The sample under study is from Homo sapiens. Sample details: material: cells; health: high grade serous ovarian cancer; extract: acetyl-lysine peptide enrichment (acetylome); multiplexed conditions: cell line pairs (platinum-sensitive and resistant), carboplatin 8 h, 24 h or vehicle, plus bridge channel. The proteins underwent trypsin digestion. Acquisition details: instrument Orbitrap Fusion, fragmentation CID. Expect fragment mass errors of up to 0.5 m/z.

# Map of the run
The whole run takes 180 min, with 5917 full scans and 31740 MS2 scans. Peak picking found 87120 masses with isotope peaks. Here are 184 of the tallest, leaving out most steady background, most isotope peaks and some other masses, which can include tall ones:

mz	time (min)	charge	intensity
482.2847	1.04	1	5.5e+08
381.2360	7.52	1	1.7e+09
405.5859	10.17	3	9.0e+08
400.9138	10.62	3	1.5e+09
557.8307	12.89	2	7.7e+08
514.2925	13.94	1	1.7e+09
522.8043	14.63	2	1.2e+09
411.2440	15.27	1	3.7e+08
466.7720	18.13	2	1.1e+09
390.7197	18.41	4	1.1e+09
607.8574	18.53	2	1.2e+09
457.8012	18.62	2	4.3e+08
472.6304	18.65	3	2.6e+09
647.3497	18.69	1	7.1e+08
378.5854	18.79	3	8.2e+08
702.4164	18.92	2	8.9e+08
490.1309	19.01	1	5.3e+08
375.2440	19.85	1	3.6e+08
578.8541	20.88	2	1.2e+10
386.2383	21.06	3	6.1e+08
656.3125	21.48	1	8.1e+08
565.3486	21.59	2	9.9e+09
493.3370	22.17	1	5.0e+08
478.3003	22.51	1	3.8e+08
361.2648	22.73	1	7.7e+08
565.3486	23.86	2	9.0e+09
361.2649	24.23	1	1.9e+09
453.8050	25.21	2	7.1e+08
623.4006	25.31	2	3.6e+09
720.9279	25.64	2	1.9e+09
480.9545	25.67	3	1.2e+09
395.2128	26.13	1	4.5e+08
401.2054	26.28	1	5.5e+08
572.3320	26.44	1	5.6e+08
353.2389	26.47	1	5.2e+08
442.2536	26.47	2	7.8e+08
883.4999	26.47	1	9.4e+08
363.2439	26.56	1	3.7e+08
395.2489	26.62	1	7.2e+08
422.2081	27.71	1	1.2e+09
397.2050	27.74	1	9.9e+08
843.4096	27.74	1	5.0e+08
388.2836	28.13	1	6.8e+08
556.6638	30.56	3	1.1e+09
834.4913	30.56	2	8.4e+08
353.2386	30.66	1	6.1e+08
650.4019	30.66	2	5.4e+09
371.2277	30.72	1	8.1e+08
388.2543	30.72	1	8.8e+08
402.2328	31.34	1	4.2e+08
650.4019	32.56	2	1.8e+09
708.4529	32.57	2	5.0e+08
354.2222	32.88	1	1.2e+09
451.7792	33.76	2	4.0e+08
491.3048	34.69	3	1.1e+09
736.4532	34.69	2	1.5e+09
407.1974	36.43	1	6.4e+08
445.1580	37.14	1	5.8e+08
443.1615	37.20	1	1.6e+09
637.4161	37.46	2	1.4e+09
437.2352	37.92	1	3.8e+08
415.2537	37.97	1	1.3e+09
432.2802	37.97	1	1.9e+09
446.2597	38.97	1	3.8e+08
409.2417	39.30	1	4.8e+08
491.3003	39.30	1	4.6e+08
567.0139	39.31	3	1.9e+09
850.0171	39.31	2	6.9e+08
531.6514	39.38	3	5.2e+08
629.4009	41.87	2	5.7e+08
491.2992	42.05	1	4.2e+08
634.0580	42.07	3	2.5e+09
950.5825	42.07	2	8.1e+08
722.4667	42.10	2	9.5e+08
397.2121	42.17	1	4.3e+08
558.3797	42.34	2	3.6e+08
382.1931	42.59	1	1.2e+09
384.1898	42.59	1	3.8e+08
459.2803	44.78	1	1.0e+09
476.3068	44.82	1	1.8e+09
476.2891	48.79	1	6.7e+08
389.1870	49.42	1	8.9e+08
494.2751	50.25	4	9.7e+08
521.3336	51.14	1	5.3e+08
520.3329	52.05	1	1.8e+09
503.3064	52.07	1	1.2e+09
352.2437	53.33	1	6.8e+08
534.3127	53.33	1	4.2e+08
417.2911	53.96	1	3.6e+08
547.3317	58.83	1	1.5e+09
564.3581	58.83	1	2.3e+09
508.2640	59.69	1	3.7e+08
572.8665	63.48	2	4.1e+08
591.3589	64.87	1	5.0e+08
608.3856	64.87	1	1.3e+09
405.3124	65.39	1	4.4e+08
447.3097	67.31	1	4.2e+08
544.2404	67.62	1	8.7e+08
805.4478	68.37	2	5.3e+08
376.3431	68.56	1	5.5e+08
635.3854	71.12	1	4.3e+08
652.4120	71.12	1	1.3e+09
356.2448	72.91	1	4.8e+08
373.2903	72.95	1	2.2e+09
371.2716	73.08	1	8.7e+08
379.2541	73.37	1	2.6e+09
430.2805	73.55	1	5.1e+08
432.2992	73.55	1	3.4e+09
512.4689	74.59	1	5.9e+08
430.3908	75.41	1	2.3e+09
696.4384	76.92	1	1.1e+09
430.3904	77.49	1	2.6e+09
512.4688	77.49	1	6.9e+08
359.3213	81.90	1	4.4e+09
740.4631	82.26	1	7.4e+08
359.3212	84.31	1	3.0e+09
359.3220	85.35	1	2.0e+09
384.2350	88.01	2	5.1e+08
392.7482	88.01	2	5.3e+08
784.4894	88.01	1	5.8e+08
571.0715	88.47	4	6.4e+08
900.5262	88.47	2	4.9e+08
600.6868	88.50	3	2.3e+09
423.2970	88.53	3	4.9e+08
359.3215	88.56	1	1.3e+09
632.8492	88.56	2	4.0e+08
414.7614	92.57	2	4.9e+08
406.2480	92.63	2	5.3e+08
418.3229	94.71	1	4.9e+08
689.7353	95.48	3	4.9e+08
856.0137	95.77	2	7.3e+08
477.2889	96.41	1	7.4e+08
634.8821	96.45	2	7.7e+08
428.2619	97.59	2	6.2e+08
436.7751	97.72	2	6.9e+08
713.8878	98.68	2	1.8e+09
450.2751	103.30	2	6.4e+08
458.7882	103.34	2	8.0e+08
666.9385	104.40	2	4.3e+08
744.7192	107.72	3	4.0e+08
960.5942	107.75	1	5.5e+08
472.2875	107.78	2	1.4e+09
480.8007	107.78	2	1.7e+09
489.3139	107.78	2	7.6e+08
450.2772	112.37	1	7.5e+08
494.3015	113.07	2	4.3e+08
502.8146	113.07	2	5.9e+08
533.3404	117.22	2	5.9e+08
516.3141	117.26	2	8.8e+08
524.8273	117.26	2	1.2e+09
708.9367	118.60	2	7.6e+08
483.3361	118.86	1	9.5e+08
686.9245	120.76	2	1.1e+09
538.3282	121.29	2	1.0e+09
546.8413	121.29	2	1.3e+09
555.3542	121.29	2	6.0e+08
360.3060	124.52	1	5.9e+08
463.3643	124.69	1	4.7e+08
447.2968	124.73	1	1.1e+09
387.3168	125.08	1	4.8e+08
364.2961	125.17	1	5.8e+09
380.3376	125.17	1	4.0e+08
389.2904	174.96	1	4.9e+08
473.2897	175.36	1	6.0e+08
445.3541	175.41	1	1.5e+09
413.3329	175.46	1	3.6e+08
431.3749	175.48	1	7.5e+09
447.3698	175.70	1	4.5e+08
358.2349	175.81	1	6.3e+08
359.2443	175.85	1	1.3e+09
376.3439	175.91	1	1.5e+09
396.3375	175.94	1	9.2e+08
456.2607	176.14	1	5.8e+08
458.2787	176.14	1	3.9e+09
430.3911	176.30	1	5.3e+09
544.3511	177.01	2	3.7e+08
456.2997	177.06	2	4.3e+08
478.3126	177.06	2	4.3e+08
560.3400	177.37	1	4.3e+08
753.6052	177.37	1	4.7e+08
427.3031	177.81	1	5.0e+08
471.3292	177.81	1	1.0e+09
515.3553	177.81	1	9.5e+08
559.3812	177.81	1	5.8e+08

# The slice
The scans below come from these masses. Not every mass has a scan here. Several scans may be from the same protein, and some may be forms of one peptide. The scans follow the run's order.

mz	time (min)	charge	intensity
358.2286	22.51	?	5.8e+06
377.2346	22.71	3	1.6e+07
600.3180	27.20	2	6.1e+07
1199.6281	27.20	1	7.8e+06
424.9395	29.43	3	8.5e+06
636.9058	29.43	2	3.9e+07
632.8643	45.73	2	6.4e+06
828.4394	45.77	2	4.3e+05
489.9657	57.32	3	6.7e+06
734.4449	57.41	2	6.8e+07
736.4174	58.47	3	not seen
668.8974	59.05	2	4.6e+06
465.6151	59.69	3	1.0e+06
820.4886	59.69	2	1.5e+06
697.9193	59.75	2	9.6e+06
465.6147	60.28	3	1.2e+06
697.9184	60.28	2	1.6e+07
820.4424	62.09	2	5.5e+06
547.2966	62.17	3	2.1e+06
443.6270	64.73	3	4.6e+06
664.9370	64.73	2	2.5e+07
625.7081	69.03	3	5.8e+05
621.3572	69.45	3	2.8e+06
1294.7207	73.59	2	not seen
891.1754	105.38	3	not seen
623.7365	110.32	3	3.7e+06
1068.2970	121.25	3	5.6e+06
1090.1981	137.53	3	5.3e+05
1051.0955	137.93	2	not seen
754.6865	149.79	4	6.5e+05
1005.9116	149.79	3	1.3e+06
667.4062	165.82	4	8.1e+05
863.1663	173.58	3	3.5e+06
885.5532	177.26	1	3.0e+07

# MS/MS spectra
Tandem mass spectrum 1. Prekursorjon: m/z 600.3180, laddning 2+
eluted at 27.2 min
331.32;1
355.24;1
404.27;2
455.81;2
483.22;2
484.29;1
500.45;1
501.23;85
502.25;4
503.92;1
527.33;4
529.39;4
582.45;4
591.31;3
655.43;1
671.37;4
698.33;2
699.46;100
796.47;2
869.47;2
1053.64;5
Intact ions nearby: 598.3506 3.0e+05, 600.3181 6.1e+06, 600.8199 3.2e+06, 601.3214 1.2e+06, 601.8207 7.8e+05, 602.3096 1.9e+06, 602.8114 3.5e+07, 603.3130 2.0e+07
Fragment matches: y(3) at 404.27 | y(4) at 501.23 | y(5) at 671.37 | b(3) at 529.39 | b(4) at 699.46 | b(5) at 796.47 | b(7) at 1053.64 | b(7)^2+ at 527.33 | y(4)-H2O at 483.22 | precursor-H2O^2+ at 591.31 | y(4) M+1 at 502.25
Assignment: (tmt)-TPTK(ac)PPC(cam)Q - confident
Source protein: E1A-binding protein p400 (EP400, Q96L91)

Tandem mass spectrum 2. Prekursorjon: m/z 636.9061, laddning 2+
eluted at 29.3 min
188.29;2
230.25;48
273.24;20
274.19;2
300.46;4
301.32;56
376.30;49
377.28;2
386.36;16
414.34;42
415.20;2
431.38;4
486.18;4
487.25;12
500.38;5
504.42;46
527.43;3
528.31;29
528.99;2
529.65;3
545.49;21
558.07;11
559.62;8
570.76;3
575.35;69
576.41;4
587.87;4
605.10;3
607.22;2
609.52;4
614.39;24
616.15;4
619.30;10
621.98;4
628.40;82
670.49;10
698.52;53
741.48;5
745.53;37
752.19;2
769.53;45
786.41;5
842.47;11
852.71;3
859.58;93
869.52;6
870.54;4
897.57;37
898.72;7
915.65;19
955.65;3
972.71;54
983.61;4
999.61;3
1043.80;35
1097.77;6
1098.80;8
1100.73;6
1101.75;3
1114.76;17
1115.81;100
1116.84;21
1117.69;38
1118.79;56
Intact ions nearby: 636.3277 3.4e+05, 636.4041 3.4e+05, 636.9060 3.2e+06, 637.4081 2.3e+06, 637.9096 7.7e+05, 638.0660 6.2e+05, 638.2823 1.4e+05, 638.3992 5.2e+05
Fragment matches: y(1) at 376.30 | y(2) at 504.42 | y(3) at 575.35 | y(4) at 745.53 | y(5) at 859.58 | y(6) at 972.71 | b(1) at 301.32 | b(2) at 414.34 | b(3) at 528.31 | b(4) at 698.52 | b(5) at 769.53 | b(6) at 897.57 | y(5)-NH3 at 842.47 | y(6)-NH3 at 955.65 | a(1) at 273.24 | a(2) at 386.36 | a(3) at 500.38 | a(4) at 670.49 | y(6)^2+ or y(2)-NH3 at 487.25 | y(1) M+1 at 377.28 | b(2) M+1 at 415.20 | y(3) M+1 at 576.41 | b(6) M+1 at 898.72
Assignment: (tmt)-AINK(ac)AQK(tmt) - confident
Source protein: Histone H2B type 1-M (H2BC14, Q99879)

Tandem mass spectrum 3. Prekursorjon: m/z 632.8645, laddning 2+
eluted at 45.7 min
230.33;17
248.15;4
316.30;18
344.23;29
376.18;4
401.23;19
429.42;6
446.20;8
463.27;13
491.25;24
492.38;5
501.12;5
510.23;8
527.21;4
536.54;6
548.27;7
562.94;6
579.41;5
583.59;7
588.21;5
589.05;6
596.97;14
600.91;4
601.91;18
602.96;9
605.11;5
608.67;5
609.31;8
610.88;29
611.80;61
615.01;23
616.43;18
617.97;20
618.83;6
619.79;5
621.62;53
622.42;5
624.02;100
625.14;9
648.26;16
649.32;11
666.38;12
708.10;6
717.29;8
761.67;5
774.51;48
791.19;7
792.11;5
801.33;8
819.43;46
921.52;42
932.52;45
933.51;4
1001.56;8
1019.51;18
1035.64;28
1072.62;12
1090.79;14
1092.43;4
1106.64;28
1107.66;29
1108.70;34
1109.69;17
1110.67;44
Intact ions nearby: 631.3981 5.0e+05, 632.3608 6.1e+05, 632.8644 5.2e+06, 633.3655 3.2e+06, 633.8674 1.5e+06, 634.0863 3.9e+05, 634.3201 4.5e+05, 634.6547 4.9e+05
Fragment matches: y(4) at 446.20 | y(5) at 616.43 | y(6) at 717.29 | y(7) at 774.51 | y(8) at 921.52 | b(1) at 344.23 | b(2) at 491.25 | b(3) at 548.27 | b(5) at 819.43 | b(6) at 932.52 | b(7) at 1019.51 | b(7)-H2O at 1001.56 | b(8)-H2O at 1072.62 | a(1) at 316.30 | a(2) at 463.27 | precursor-H2O^2+ at 624.02 | b(2) M+1 at 492.38 | b(6) M+1 at 933.51
Assignment: (tmt)-NFGTK(ac)ISAR - confident
Source protein: ATP-dependent 6-phosphofructokinase, platelet type (PFKP, Q01813)

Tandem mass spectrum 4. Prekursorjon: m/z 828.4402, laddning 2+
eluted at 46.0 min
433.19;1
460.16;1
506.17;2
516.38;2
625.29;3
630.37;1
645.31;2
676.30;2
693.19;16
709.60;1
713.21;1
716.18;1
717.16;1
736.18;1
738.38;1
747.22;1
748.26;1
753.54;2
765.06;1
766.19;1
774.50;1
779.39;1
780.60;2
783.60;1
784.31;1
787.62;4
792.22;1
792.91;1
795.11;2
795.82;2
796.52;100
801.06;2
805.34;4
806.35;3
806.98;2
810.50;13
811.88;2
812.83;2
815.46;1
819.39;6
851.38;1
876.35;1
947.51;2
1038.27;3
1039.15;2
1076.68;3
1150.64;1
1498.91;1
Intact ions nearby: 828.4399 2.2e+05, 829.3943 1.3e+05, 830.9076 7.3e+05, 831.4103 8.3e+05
Fragment matches: b(4) at 805.34 | b(7) at 1076.68 | b(4)-H2O at 787.62 | precursor-H2O^2+ at 819.39
Assignment: (tmt)-FEK(ac)EAAEM(ox)GK(tmt) - fairly confident
Source protein: Elongation factor 1-alpha 1 (EEF1A1, P68104) (or a close relative)

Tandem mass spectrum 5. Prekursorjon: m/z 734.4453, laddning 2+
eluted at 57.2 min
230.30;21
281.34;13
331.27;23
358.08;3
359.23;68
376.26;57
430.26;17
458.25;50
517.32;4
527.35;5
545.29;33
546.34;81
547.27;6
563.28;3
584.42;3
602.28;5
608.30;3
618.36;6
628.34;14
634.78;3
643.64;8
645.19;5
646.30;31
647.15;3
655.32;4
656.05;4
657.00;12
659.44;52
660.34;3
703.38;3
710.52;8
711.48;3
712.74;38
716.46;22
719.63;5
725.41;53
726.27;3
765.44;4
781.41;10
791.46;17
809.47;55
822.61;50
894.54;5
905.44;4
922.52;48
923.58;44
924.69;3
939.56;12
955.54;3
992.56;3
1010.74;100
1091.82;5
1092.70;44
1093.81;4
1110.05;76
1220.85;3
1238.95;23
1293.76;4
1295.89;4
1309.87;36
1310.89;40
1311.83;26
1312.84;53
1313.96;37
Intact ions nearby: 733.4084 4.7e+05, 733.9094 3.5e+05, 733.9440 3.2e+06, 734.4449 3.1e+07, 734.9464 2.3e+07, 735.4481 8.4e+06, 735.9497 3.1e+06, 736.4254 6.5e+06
Fragment matches: y(1) at 376.26 | y(2) at 546.34 | y(3) at 659.44 | y(4) at 822.61 | y(5) at 923.58 | y(6) at 1010.74 | b(1) at 359.23 | b(2) at 458.25 | b(3) at 545.29 | b(4) at 646.30 | b(5) at 809.47 | b(6) at 922.52 | b(7) at 1092.70 | y(6)-H2O at 992.56 | b(3)-H2O at 527.35 | b(4)-H2O at 628.34 | b(5)-H2O at 791.46 | a(1) at 331.27 | a(2) at 430.26 | a(3) at 517.32 | a(4) at 618.36 | a(5) at 781.41 | a(6) at 894.54 | precursor-H2O^2+ at 725.41 | y(2) M+1 at 547.27 | b(4) M+1 at 647.15 | y(3) M+1 at 660.34 | y(5) M+1 at 924.69 | b(7) M+1 at 1093.81
Assignment: (tmt)-EVSTYIK(ac)K(tmt) - confident
Source protein: Elongation factor 1-alpha 1 (EEF1A1, P68104) (or a close relative)

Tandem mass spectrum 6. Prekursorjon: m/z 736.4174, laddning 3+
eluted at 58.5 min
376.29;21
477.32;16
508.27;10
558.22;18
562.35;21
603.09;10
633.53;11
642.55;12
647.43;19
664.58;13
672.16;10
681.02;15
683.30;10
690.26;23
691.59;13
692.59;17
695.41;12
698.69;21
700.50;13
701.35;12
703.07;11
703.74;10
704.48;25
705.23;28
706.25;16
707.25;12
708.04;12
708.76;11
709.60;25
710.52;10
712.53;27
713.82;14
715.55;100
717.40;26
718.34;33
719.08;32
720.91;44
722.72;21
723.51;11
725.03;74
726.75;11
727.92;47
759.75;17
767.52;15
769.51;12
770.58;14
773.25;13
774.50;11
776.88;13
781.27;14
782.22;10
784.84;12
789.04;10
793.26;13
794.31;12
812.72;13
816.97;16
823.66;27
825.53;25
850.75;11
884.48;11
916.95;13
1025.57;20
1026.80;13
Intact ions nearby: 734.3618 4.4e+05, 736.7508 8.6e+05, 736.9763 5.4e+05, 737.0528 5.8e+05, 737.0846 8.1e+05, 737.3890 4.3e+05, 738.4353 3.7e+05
Fragment matches: y(1) at 376.29 | y(2) at 562.35 | y(5) at 884.48 | y(11)^2+ at 776.88 | b(8) at 1025.57 | b(13)^2+ at 823.66 | b(6) or y(12)^2+ at 825.53
Assignment: (tmt)-SLQPAVAEK(ac)QGHQWK(tmt) - confident
Source protein: Nuclear pore complex protein Nup214 (NUP214, P35658)

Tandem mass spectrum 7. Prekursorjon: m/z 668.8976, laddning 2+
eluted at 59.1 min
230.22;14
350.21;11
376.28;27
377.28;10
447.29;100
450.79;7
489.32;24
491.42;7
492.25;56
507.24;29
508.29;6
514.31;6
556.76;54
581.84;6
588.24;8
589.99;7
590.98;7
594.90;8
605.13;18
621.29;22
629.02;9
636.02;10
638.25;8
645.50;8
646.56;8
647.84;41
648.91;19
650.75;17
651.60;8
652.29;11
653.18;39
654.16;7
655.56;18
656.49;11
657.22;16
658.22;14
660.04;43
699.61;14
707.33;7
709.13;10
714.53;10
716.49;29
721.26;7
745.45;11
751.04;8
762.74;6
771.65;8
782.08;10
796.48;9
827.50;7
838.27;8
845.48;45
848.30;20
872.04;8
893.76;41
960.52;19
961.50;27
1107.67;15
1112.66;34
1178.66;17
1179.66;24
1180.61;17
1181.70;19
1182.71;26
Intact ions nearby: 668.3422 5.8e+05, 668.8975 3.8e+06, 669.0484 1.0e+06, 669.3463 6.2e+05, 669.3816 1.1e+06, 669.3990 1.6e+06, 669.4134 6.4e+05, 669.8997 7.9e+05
Fragment matches: y(1) at 376.28 | y(2) at 489.32 | y(4) at 716.49 | y(5) at 845.48 | y(6) at 960.52 | b(2) at 492.25 | b(3) at 621.29 | b(5) at 848.30 | b(6) at 961.50 | y(5)-H2O at 827.50 | precursor-H2O^2+ at 660.04
Assignment: (tmt)-FDEGK(ac)LK(tmt) - fairly confident
Source protein: Calponin-3 (CNN3, Q15417)

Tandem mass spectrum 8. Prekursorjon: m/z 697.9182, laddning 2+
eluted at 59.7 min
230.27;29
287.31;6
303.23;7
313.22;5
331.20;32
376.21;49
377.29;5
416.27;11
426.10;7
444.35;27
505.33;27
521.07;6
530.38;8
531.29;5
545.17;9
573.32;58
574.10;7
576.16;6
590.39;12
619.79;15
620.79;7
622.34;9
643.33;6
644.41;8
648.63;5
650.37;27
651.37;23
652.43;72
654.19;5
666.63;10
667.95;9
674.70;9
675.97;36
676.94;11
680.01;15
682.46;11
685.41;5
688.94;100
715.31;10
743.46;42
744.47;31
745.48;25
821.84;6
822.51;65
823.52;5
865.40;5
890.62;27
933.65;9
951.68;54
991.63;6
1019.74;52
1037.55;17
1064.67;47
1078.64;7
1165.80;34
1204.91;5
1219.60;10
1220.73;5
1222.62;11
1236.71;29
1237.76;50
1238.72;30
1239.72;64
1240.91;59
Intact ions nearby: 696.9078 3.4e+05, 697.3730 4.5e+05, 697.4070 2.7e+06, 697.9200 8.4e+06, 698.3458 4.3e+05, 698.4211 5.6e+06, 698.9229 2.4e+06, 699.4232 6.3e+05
Fragment matches: y(1) at 376.21 | y(2) at 505.33 | y(3) at 652.43 | y(4) at 822.51 | y(5) at 951.68 | y(6) at 1064.67 | b(1) at 331.20 | b(2) at 444.35 | b(3) at 573.32 | b(4) at 743.46 | b(5) at 890.62 | b(6) at 1019.74 | y(5)-H2O at 933.65 | a(1) at 303.23 | a(2) at 416.27 | a(6) at 991.63 | precursor-H2O^2+ at 688.94 | y(1) M+1 at 377.29 | y(4) M+1 at 823.52
Assignment: (tmt)-TIEK(ac)FEK(tmt) - confident
Source protein: Elongation factor 1-alpha 1 (EEF1A1, P68104) (or a close relative)

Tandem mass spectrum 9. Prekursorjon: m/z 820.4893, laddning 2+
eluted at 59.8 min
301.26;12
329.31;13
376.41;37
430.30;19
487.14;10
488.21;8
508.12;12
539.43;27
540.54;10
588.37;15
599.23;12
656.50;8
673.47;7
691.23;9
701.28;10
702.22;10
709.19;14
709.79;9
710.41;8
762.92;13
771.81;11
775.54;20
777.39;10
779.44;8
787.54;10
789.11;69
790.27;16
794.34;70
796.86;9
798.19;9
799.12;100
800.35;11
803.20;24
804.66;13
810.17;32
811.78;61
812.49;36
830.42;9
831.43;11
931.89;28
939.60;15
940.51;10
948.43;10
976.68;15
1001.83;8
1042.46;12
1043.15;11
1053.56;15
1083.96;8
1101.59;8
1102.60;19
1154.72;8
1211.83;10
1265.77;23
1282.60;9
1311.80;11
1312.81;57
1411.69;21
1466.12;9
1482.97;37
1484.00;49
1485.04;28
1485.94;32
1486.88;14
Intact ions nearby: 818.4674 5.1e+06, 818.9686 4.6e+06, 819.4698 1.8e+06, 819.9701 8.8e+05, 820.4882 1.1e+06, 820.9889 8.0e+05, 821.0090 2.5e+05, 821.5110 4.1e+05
Fragment matches: y(1) at 376.41 | y(2) at 539.43 | y(5) at 939.60 | y(9) at 1311.80 | y(9)^2+ at 656.50 | b(1) at 329.31 | b(2) at 430.30 | b(3) at 487.14 | b(4) at 588.37 | b(6) at 830.42 | b(8) at 1101.59 | a(1) at 301.26 | a(5) at 673.47 | precursor-H2O^2+ at 811.78 | y(2) M+1 at 540.54 | y(5) M+1 at 940.51
Assignment: (tmt)-VTGTLETK(ac)YK(tmt) - confident
Source protein: Non-selective voltage-gated ion channel VDAC2 (VDAC2, P45880)

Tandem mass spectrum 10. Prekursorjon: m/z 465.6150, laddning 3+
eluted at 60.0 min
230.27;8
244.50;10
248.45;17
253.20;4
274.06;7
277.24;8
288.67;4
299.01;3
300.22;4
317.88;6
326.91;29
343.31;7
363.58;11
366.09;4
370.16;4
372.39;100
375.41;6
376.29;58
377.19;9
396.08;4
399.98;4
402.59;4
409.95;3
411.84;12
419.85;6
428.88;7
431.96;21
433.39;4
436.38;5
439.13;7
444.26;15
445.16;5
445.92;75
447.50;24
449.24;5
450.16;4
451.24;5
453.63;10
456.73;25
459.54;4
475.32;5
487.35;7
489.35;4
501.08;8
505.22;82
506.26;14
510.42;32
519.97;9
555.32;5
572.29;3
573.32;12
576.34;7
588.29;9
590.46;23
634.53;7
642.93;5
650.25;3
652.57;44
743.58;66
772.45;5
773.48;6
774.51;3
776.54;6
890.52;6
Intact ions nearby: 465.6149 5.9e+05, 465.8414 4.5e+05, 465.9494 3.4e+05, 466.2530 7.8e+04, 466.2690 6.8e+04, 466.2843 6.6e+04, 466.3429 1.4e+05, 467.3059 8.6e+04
Same neutral mass as scan 8, in a different charge state and at about the same time. Recurring here: scan 8's b(2), b(3), b(4), b(5), y(1), y(2) and y(3).
Fragment matches: y(1) at 376.29 | y(2) at 505.22 | y(3) at 652.57 | y(3)^2+ at 326.91 | y(4)^2+ at 411.84 | b(2) at 444.26 | b(3) at 573.32 | b(4) at 743.58 | b(4)^2+ at 372.39 | b(5) at 890.52 | b(5)^2+ at 445.92 | b(6)^2+ at 510.42 | y(2)-H2O at 487.35 | b(3)-H2O at 555.32 | y(1) M+1 at 377.19 | b(2) M+1 at 445.16 | y(2) M+1 at 506.26
Assignment: (tmt)-TIEK(ac)FEK(tmt) - confident
Source protein: Elongation factor 1-alpha 1 (EEF1A1, P68104) (or a close relative)

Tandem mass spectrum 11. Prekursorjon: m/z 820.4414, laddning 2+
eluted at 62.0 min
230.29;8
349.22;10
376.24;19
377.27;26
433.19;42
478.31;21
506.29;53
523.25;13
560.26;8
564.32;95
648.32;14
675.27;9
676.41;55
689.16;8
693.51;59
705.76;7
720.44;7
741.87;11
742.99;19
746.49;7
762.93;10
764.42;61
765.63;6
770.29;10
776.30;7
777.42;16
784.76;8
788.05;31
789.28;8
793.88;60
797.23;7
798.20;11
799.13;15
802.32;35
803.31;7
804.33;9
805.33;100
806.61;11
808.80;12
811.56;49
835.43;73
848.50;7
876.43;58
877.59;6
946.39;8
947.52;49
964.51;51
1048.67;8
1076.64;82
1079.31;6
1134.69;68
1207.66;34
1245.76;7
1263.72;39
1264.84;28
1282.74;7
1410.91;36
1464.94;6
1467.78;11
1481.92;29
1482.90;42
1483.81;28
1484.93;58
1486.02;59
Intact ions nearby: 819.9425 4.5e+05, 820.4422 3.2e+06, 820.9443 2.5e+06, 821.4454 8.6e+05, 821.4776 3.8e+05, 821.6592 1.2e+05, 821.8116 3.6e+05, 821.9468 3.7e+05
Fragment matches: y(1) at 376.24 | y(2) at 433.19 | y(3) at 564.32 | y(4) at 693.51 | y(5) at 764.42 | y(6) at 835.43 | y(7) at 964.51 | y(8) at 1134.69 | y(9) at 1263.72 | b(1) at 377.27 | b(2) at 506.29 | b(3) at 676.41 | b(4) at 805.33 | b(5) at 876.43 | b(6) at 947.52 | b(7) at 1076.64 | b(8) at 1207.66 | y(5)-H2O at 746.49 | y(9)-H2O at 1245.76 | a(1) at 349.22 | a(2) at 478.31 | a(3) at 648.32 | a(4) at 777.42 | a(5) at 848.50 | a(7) at 1048.67 | precursor-H2O^2+ at 811.56 | b(5) M+1 at 877.59 | y(9) M+1 at 1264.84
Assignment: (tmt)-FEK(ac)EAAEMGK(tmt) - confident
Source protein: Elongation factor 1-alpha 1 (EEF1A1, P68104) (or a close relative)

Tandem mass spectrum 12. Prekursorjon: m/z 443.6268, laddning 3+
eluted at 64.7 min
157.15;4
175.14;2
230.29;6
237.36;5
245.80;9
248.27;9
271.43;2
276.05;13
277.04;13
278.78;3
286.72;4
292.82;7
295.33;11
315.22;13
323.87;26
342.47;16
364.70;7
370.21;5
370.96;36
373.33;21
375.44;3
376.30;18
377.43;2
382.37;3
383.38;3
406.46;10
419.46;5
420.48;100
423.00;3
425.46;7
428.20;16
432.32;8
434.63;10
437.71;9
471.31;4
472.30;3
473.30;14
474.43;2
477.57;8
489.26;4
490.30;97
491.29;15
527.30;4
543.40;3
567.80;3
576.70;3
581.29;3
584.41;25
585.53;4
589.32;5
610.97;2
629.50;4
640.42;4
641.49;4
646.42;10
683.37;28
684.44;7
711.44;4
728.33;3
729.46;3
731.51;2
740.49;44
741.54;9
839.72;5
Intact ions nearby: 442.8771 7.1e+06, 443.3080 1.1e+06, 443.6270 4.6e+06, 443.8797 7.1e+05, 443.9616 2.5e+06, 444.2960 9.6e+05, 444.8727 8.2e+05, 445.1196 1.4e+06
Fragment matches: y(1) at 376.30 | y(2) at 490.30 | y(2)^2+ at 245.80 | y(3) at 589.32 | y(3)^2+ at 295.33 | y(4) at 646.42 | y(4)^2+ at 323.87 | y(5)^2+ at 373.33 | b(2) at 471.31 | b(3) at 584.41 | b(4) at 683.37 | b(4)^2+ at 342.47 | b(5) at 740.49 | b(5)^2+ at 370.96 | b(6)^2+ at 420.48 | y(2)-NH3 at 473.30 | precursor-H2O^3+ at 437.71 | y(1) M+1 at 377.43 | y(2)-NH3 M+1 at 474.43 | y(2) M+1 at 491.29 | b(3) M+1 at 585.53 | b(4) M+1 at 684.44 | b(5) M+1 at 741.54
Assignment: (tmt)-QLIVGVNK(tmt) - confident
Source protein: Elongation factor 1-alpha 1 (EEF1A1, P68104) (or a close relative)

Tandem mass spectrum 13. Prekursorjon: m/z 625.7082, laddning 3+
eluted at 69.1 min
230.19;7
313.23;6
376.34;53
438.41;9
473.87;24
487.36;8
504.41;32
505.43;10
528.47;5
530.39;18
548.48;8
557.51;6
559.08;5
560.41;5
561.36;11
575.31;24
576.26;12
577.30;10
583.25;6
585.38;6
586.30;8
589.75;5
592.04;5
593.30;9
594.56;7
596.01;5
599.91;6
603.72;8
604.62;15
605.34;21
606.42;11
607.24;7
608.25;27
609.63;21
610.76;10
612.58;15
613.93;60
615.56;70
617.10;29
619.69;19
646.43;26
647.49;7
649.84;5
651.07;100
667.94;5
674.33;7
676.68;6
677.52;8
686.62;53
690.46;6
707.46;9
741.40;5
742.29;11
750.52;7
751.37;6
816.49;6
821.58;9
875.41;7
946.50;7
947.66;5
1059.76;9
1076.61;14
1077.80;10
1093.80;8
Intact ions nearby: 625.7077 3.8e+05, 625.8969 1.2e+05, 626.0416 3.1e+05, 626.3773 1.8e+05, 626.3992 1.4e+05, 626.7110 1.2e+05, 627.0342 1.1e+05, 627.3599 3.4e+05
Fragment matches: y(1) at 376.34 | y(2) at 504.41 | y(3) at 575.31 | y(4) at 646.43 | y(5) at 816.49 | b(3) at 593.30 | b(4) at 707.46 | b(6) at 875.41 | b(6)^2+ at 438.41 | b(7) at 946.50 | b(7)^2+ at 473.87 | b(8) at 1059.76 | b(8)^2+ at 530.39 | b(9)^2+ at 615.56 | b(10)^2+ at 651.07 | b(11)^2+ at 686.62 | b(12)^2+ at 750.52 | y(2)-NH3 at 487.36 | b(4)-NH3 at 690.46 | b(11)-H2O^2+ at 677.52 | y(2) M+1 at 505.43 | y(3) M+1 at 576.26 | y(4) M+1 at 647.49 | b(7) M+1 at 947.66
Assignment: (tmt)-TVYNPAALK(ac)AAQK(tmt) - confident
Source protein: RNA-binding protein 26 (RBM26, Q5T8P6)

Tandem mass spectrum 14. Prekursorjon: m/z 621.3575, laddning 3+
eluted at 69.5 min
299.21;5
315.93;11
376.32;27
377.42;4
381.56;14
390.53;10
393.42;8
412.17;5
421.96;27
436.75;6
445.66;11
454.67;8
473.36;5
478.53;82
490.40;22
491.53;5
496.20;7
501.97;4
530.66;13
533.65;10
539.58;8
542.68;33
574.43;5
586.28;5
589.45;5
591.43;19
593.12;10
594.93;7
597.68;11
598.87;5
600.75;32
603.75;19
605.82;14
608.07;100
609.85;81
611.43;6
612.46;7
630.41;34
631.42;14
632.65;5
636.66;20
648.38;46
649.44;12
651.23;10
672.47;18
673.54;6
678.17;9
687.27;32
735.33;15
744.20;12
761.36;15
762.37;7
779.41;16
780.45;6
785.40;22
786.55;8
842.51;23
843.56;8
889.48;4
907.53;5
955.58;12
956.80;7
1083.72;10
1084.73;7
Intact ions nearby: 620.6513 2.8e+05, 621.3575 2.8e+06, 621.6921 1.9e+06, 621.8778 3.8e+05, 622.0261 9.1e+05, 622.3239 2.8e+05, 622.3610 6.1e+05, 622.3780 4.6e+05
Fragment matches: y(1) at 376.32 | y(2) at 490.40 | y(3) at 591.43 | y(4) at 648.38 | y(5) at 779.41 | y(5)^2+ at 390.53 | y(6) at 907.53 | y(8)^2+ at 539.58 | b(5) at 672.47 | b(6) at 785.40 | b(7) at 842.51 | b(7)^2+ at 421.96 | b(8) at 955.58 | b(8)^2+ at 478.53 | b(9) at 1083.72 | b(9)^2+ at 542.68 | b(10)^2+ at 608.07 | b(12)^2+ at 687.27 | y(2)-NH3 at 473.36 | y(3)-NH3 at 574.43 | y(4)-H2O at 630.41 | y(5)-H2O at 761.36 | y(6)-H2O at 889.48 | b(11)^2+ or y(10)-H2O^2+ at 636.66 | b(13)^2+ or y(12)-H2O^2+ at 744.20 | y(1) M+1 at 377.42 | y(2) M+1 at 491.53 | y(4) M+1 at 649.44 | b(5) M+1 at 673.54 | y(5)-H2O M+1 at 762.37 | y(5) M+1 at 780.45 | b(6) M+1 at 786.55 | b(7) M+1 at 843.56 | b(9) M+1 at 1084.73
Assignment: (tmt)-AGQSVIGLQMGTNK(tmt) - confident
Source protein: Calponin-3 (CNN3, Q15417)

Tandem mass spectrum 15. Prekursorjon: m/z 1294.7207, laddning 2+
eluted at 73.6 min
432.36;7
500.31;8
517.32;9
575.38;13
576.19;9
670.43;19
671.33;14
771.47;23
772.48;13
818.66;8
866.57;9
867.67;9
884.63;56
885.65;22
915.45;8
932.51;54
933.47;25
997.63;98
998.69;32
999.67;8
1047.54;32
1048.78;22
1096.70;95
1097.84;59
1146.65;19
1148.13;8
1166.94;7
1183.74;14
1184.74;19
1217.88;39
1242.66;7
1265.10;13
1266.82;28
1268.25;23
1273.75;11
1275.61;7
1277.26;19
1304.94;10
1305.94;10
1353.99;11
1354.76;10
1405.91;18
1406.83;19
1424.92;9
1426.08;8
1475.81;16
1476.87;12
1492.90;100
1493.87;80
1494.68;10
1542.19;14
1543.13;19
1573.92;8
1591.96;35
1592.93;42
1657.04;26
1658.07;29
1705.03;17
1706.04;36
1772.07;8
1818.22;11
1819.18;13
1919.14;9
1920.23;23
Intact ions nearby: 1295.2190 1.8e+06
Fragment matches: y(3) at 575.38 | y(5) at 818.66 | y(6) at 932.51 | y(7) at 1047.54 | y(8) at 1146.65 | y(11) at 1405.91 | y(12) at 1492.90 | y(13) at 1591.96 | y(14) at 1705.03 | y(16) at 1919.14 | b(3) at 500.31 | b(4) at 670.43 | b(5) at 771.47 | b(6) at 884.63 | b(7) at 997.63 | b(8) at 1096.70 | b(9) at 1183.74 | b(14) at 1657.04 | y(6)-NH3 at 915.45 | y(12)-NH3 at 1475.81 | y(13)-H2O at 1573.92 | b(6)-H2O at 866.57 | b(6)-NH3 at 867.67 | b(10)-H2O at 1266.82 | b(12)-H2O at 1424.92 | b(5) M+1 at 772.48 | b(6) M+1 at 885.65 | y(6) M+1 at 933.47 | b(7) M+1 at 998.69 | b(8) M+1 at 1097.84 | y(11) M+1 at 1406.83 | b(12)-H2O M+1 at 1426.08 | y(12)-NH3 M+1 at 1476.87 | y(12) M+1 at 1493.87 | y(13) M+1 at 1592.93 | b(14) M+1 at 1658.07
Assignment: (tmt)-AAQK(ac)TLLVSTSAVDNNEAQK(tmt) - confident
Source protein: RNA-binding protein 26 (RBM26, Q5T8P6)

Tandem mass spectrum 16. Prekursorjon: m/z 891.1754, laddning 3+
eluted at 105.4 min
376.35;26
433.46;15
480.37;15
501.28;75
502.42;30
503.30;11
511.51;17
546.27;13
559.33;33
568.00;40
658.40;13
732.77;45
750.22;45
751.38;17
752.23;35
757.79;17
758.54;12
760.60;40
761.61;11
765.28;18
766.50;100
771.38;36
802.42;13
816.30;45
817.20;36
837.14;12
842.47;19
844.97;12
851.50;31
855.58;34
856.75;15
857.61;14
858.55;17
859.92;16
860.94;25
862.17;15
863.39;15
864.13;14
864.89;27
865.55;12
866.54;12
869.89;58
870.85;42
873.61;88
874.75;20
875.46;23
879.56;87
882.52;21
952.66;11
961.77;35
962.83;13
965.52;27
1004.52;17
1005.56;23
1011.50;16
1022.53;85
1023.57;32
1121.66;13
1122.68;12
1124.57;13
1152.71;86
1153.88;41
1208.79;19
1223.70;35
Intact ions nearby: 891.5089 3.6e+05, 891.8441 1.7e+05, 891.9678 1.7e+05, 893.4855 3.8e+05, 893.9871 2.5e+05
Fragment matches: y(1) at 376.35 | y(2) at 546.27 | y(5) at 851.50 | y(6) at 965.52 | y(7) at 1022.53 | y(8) at 1121.66 | y(12)^2+ at 760.60 | y(14)^2+ at 860.94 | b(3) at 501.28 | b(7) at 865.55 | b(10) at 1152.71 | b(13)^2+ at 732.77 | b(18)^2+ at 961.77 | y(7)-H2O at 1004.52 | b(16)-H2O^2+ at 844.97 | b(18)-H2O^2+ or b(8) at 952.66 | b(3) M+1 at 502.42 | y(7) M+1 at 1023.57 | y(8) M+1 at 1122.68 | b(10) M+1 at 1153.88
Assignment: (tmt)-TAVPPGLSSLPLTSVGNTGM(ox)K(ac)K(tmt) - confident
Source protein: E1A-binding protein p400 (EP400, Q96L91) (or a close relative)

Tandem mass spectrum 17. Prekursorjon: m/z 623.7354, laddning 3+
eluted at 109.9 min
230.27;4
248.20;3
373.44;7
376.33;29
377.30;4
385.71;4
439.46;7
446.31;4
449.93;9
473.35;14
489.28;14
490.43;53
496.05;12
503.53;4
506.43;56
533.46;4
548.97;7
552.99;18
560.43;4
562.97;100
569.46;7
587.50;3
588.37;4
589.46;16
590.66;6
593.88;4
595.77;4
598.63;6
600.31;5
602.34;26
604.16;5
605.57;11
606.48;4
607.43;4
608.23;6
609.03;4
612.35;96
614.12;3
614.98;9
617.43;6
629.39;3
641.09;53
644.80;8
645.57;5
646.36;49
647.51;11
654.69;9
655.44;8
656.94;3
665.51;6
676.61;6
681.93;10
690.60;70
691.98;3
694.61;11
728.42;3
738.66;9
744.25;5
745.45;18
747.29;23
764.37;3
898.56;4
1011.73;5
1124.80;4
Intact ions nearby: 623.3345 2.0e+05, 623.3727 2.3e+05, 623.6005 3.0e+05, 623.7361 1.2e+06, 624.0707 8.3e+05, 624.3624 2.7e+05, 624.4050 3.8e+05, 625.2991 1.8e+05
Compared with scan 12, this peptide measures about 540.33 Da heavier. The peaks in common include scan 12's y(1), y(2), y(3) and y(4). Shifted by that mass, divided by the ion's charge: scan 12's b(2) to 1011.73 (b(7) here), b(3) to 1124.80 (b(8) here), b(4)^2+ to 612.35 (b(9)^2+ here), b(5)^2+ to 641.09 (b(10)^2+ here), b(6)^2+ to 690.60 (b(11)^2+ here).
Fragment matches: y(1) at 376.33 | y(2) at 490.43 | y(3) at 589.46 | y(4) at 646.36 | y(5) at 745.45 | b(4) at 600.31 | b(6) at 898.56 | b(6)^2+ at 449.93 | b(7) at 1011.73 | b(7)^2+ at 506.43 | b(8) at 1124.80 | b(8)^2+ at 562.97 | b(9)^2+ at 612.35 | b(10)^2+ at 641.09 | b(11)^2+ at 690.60 | b(12)^2+ at 747.29 | y(4)-NH3 at 629.39 | b(12)-H2O^2+ at 738.66 | a(3) or y(2)-NH3 at 473.35 | b(11)-NH3^2+ or b(11)-H2O^2+ at 681.93 | y(1) M+1 at 377.30 | y(3) M+1 at 590.66 | y(4) M+1 at 647.51
Assignment: (tmt)-TLGVK(ac)QLIVGVNK(tmt) - confident
Source protein: Elongation factor 1-alpha 1 (EEF1A1, P68104) (or a close relative)

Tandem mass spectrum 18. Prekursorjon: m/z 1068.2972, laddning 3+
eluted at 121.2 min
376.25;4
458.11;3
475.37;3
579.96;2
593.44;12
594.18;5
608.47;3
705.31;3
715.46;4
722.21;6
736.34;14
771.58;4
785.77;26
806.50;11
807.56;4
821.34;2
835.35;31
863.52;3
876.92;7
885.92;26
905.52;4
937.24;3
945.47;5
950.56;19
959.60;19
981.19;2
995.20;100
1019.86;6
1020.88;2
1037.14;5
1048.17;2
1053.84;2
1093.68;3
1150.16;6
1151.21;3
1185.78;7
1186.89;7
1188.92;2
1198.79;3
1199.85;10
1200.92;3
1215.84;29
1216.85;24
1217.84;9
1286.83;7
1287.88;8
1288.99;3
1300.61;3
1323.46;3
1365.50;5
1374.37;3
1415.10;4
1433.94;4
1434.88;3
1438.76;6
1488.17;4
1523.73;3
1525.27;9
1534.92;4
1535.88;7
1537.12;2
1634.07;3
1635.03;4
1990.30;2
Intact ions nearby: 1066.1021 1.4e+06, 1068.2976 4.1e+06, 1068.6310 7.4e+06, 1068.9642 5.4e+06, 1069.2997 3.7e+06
Fragment matches: y(1) at 376.25 | y(2) at 475.37 | y(5) at 806.50 | y(6) at 905.52 | y(9) at 1215.84 | y(9)^2+ at 608.47 | y(10) at 1286.83 | y(11) at 1433.94 | y(12) at 1534.92 | y(13) at 1634.07 | b(5) at 715.46 | b(7) at 1185.78 | b(7)^2+ at 593.44 | b(10)^2+ at 736.34 | b(11)^2+ at 785.77 | b(12)^2+ at 835.35 | b(13)^2+ at 885.92 | y(9)-NH3 at 1198.79 | b(14)-H2O^2+ or b(14)-NH3^2+ at 950.56 | y(5) M+1 at 807.56 | y(9) M+1 at 1216.85 | y(11) M+1 at 1434.88 | y(13) M+1 at 1635.03
Assignment: (tmt)-VETGVLK(tmt)PGMVVTFAPVNVTTEVK(tmt) - confident
Source protein: Elongation factor 1-alpha 1 (EEF1A1, P68104) (or a close relative)

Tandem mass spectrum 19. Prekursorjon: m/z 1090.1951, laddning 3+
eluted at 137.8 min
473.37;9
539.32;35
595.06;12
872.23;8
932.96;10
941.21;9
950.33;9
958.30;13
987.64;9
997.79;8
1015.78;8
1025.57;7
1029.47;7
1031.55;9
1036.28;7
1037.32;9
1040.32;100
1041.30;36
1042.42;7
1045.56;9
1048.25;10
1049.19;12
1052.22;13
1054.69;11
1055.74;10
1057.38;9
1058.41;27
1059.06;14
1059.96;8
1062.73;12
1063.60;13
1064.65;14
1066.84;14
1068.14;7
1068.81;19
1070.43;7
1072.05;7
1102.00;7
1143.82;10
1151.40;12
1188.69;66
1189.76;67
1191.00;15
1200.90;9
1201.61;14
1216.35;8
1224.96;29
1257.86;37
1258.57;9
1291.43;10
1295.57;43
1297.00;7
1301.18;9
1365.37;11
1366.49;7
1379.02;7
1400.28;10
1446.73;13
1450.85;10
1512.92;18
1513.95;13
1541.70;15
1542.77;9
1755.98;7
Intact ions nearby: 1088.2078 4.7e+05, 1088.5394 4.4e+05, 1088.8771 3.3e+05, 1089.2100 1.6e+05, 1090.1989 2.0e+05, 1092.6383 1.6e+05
Fragment matches: none made
Assignment: no reliable match

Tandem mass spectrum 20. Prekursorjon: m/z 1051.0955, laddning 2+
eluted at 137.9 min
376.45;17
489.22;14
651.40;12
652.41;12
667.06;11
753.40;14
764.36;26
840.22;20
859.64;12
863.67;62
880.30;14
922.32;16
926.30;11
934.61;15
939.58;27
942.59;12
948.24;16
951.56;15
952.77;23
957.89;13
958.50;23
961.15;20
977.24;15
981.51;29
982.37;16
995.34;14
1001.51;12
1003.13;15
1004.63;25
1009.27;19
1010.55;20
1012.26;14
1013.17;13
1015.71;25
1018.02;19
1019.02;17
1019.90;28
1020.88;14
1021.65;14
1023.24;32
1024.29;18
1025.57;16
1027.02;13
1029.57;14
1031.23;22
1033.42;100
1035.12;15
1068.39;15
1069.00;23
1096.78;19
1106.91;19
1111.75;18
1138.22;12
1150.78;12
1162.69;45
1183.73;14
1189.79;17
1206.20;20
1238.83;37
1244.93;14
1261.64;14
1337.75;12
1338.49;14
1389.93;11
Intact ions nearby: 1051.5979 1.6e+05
Fragment matches: y(1) at 376.45 | y(2) at 489.22 | y(4) at 753.40 | y(6) at 939.58 | y(8) at 1238.83 | y(9) at 1337.75 | b(3) at 651.40 | b(4) at 764.36 | b(6) at 1033.42 | b(7) at 1162.69 | b(8) at 1261.64 | b(5) or b(12)^2+ at 863.67
Assignment: (tmt)-YEEIVK(ac)EVSTYIK(tmt) - confident
Source protein: Elongation factor 1-alpha 1 (EEF1A1, P68104) (or a close relative)

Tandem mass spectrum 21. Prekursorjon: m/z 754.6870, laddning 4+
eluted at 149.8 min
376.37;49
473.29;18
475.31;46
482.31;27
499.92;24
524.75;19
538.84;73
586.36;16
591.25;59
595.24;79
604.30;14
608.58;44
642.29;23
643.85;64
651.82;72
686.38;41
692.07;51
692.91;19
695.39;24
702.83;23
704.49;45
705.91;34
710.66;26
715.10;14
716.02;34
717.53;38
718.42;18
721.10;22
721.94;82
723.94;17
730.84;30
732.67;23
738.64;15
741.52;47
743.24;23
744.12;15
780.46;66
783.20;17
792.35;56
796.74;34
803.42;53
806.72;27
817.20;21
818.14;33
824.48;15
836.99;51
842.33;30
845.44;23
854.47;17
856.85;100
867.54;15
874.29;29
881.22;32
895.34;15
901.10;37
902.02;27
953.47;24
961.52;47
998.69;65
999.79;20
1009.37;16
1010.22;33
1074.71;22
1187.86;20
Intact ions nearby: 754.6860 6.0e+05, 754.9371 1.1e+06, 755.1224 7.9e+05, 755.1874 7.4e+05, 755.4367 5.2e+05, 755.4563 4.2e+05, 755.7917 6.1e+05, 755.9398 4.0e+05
Relative to scan 18, the neutral mass is about 187.15 Da lighter. The peaks in common include scan 18's y(1), y(2), y(5) and y(9)^2+. Moved by the same mass, divided by the ion's charge: that scan's b(7) to 998.69, b(7)^2+ to 499.92, b(11)^2+ to 692.07, b(12)^2+ to 741.52, b(13)^2+ to 792.35.
Fragment matches: y(1) at 376.37 | y(2) at 475.31 | y(3) at 604.30 | y(5) at 806.72 | y(9)^2+ at 608.58 | y(16)^2+ at 961.52 | b(7) at 998.69 | b(7)^2+ at 499.92 | b(11)^2+ at 692.07 | b(12)^2+ at 741.52 | b(13)^2+ at 792.35 | b(15)^2+ at 901.10 | y(3)-H2O at 586.36 | b(12)-H2O^2+ at 732.67 | b(13)-H2O^2+ at 783.20 | b(7) M+1 at 999.79
Assignment: (tmt)-VETGVLK(ac)PGMVVTFAPVNVTTEVK(tmt) - confident
Source protein: Elongation factor 1-alpha 1 (EEF1A1, P68104) (or a close relative)

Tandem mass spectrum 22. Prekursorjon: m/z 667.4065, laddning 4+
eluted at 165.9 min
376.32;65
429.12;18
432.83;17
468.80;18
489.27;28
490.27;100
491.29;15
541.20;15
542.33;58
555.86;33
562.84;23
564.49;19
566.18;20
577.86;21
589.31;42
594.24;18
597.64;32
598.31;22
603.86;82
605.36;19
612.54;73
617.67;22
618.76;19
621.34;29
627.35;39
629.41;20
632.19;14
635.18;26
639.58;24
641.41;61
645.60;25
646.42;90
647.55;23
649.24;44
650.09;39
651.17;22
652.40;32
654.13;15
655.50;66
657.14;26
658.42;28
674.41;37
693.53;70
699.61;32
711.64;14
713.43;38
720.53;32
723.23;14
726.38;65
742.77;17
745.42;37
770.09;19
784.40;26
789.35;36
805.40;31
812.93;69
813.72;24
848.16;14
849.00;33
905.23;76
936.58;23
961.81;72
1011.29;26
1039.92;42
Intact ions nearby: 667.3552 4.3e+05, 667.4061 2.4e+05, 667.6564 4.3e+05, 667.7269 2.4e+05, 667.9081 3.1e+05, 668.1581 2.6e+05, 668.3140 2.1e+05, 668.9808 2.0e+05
Relative to scan 17, the neutral mass is about 797.41 Da heavier. The peaks in common include that scan's y(1), y(2), y(3), y(4) and y(5). Shifted by that mass, divided by the ion's charge: scan 17's b(7)^2+ to 905.23 (b(14)^2+ here), b(8)^2+ to 961.81 (b(15)^2+ here), b(9)^2+ to 1011.29 (b(16)^2+ here), b(10)^2+ to 1039.92 (b(17)^2+ here).
Fragment matches: y(1) at 376.32 | y(2) at 490.27 | y(3) at 589.31 | y(4) at 646.42 | y(5) at 745.42 | y(11)^2+ at 713.43 | y(12)^2+ at 770.09 | b(6)^2+ at 432.83 | b(9)^2+ at 621.34 | b(11)^2+ at 699.61 | b(12)^2+ at 784.40 | b(14)^2+ at 905.23 | b(15)^2+ at 961.81 | b(16)^2+ at 1011.29 | b(17)^2+ at 1039.92 | y(2) M+1 at 491.29 | y(4) M+1 at 647.55
Assignment: (tmt)-EHALLAYTLGVK(ac)QLIVGVNK(tmt) - confident
Source protein: Elongation factor 1-alpha 1 (EEF1A1, P68104) (or a close relative)

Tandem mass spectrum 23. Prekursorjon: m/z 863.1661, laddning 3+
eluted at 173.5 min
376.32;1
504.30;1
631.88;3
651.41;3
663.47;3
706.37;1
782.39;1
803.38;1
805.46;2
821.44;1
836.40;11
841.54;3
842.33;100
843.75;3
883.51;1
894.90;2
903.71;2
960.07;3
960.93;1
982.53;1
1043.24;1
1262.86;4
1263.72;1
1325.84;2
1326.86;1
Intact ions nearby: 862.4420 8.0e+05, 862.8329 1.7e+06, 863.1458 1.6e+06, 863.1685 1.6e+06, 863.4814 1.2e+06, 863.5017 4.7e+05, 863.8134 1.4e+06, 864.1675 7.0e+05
Fragment matches: none made
Assignment: (tmt)-NTLIFAVLASIVFM(ox)GWTTK(tmt) isolated at M+1 - tentative
Source protein: Transmembrane protein 87B (TMEM87B, Q96K49), if the peptide is right

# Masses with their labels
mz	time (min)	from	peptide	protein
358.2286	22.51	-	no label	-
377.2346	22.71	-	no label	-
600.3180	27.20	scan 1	(tmt)-TPTK(ac)PPC(cam)Q	EP400
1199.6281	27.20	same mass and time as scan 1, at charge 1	(tmt)-TPTK(ac)PPC(cam)Q	EP400
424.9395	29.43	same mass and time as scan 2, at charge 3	(tmt)-AINK(ac)AQK(tmt)	H2BC14
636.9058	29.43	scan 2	(tmt)-AINK(ac)AQK(tmt)	H2BC14
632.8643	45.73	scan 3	(tmt)-NFGTK(ac)ISAR	PFKP
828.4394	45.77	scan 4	(tmt)-FEK(ac)EAAEM(ox)GK(tmt)	EEF1A1 (or a close relative)
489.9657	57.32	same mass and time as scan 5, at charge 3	(tmt)-EVSTYIK(ac)K(tmt)	EEF1A1 (or a close relative)
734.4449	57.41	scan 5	(tmt)-EVSTYIK(ac)K(tmt)	EEF1A1 (or a close relative)
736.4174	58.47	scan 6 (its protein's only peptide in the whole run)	(tmt)-SLQPAVAEK(ac)QGHQWK(tmt)	NUP214 (rests on one peptide)
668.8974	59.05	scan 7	(tmt)-FDEGK(ac)LK(tmt)	CNN3
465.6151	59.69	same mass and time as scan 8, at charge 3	(tmt)-TIEK(ac)FEK(tmt)	EEF1A1 (or a close relative)
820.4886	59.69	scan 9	(tmt)-VTGTLETK(ac)YK(tmt)	VDAC2
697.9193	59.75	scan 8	(tmt)-TIEK(ac)FEK(tmt)	EEF1A1 (or a close relative)
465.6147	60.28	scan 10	(tmt)-TIEK(ac)FEK(tmt)	EEF1A1 (or a close relative)
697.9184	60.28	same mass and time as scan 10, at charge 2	(tmt)-TIEK(ac)FEK(tmt)	EEF1A1 (or a close relative)
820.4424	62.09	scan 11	(tmt)-FEK(ac)EAAEMGK(tmt)	EEF1A1 (or a close relative)
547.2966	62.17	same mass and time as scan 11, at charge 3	(tmt)-FEK(ac)EAAEMGK(tmt)	EEF1A1 (or a close relative)
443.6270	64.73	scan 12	(tmt)-QLIVGVNK(tmt)	EEF1A1 (or a close relative)
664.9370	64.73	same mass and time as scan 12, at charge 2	(tmt)-QLIVGVNK(tmt)	EEF1A1 (or a close relative)
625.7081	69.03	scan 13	(tmt)-TVYNPAALK(ac)AAQK(tmt)	RBM26
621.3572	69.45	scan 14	(tmt)-AGQSVIGLQMGTNK(tmt)	CNN3
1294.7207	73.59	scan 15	(tmt)-AAQK(ac)TLLVSTSAVDNNEAQK(tmt)	RBM26
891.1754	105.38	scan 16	(tmt)-TAVPPGLSSLPLTSVGNTGM(ox)K(ac)K(tmt)	EP400 (or a close relative)
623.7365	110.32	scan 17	(tmt)-TLGVK(ac)QLIVGVNK(tmt)	EEF1A1 (or a close relative)
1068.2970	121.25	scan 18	(tmt)-VETGVLK(tmt)PGMVVTFAPVNVTTEVK(tmt)	EEF1A1 (or a close relative)
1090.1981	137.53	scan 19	no label	-
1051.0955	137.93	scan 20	(tmt)-YEEIVK(ac)EVSTYIK(tmt)	EEF1A1 (or a close relative)
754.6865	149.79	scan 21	(tmt)-VETGVLK(ac)PGMVVTFAPVNVTTEVK(tmt)	EEF1A1 (or a close relative)
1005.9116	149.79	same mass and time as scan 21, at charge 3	(tmt)-VETGVLK(ac)PGMVVTFAPVNVTTEVK(tmt)	EEF1A1 (or a close relative)
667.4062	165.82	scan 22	(tmt)-EHALLAYTLGVK(ac)QLIVGVNK(tmt)	EEF1A1 (or a close relative)
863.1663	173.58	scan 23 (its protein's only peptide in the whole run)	(tmt)-NTLIFAVLASIVFM(ox)GWTTK(tmt) isolated at M+1 (uncertain)	TMEM87B, if the peptide is right (rests on one peptide)
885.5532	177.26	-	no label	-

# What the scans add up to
- Scans 1 and 16: 2 peptides of E1A-binding protein p400 (EP400, Q96L91). These scans cover residues 325-346 and 3152-3159 of its 3159 residues. 1 of the peptides could also come from a close relative.
- Scans 4, 5, 8, 10, 11, 12, 17, 18, 20, 21 and 22: 8 peptides of Elongation factor 1-alpha 1 (EEF1A1, P68104). These scans cover residues 38-51, 135-154, 167-180 and 267-290 of its 462 residues. Each could also come from a close relative.
- Scans 7 and 14: 2 peptides of Calponin-3 (CNN3, Q15417). These scans cover residues 152-172 of its 329 residues.
- Scans 13 and 15: 2 peptides of RNA-binding protein 26 (RBM26, Q5T8P6). These scans cover residues 697-725 of its 1007 residues.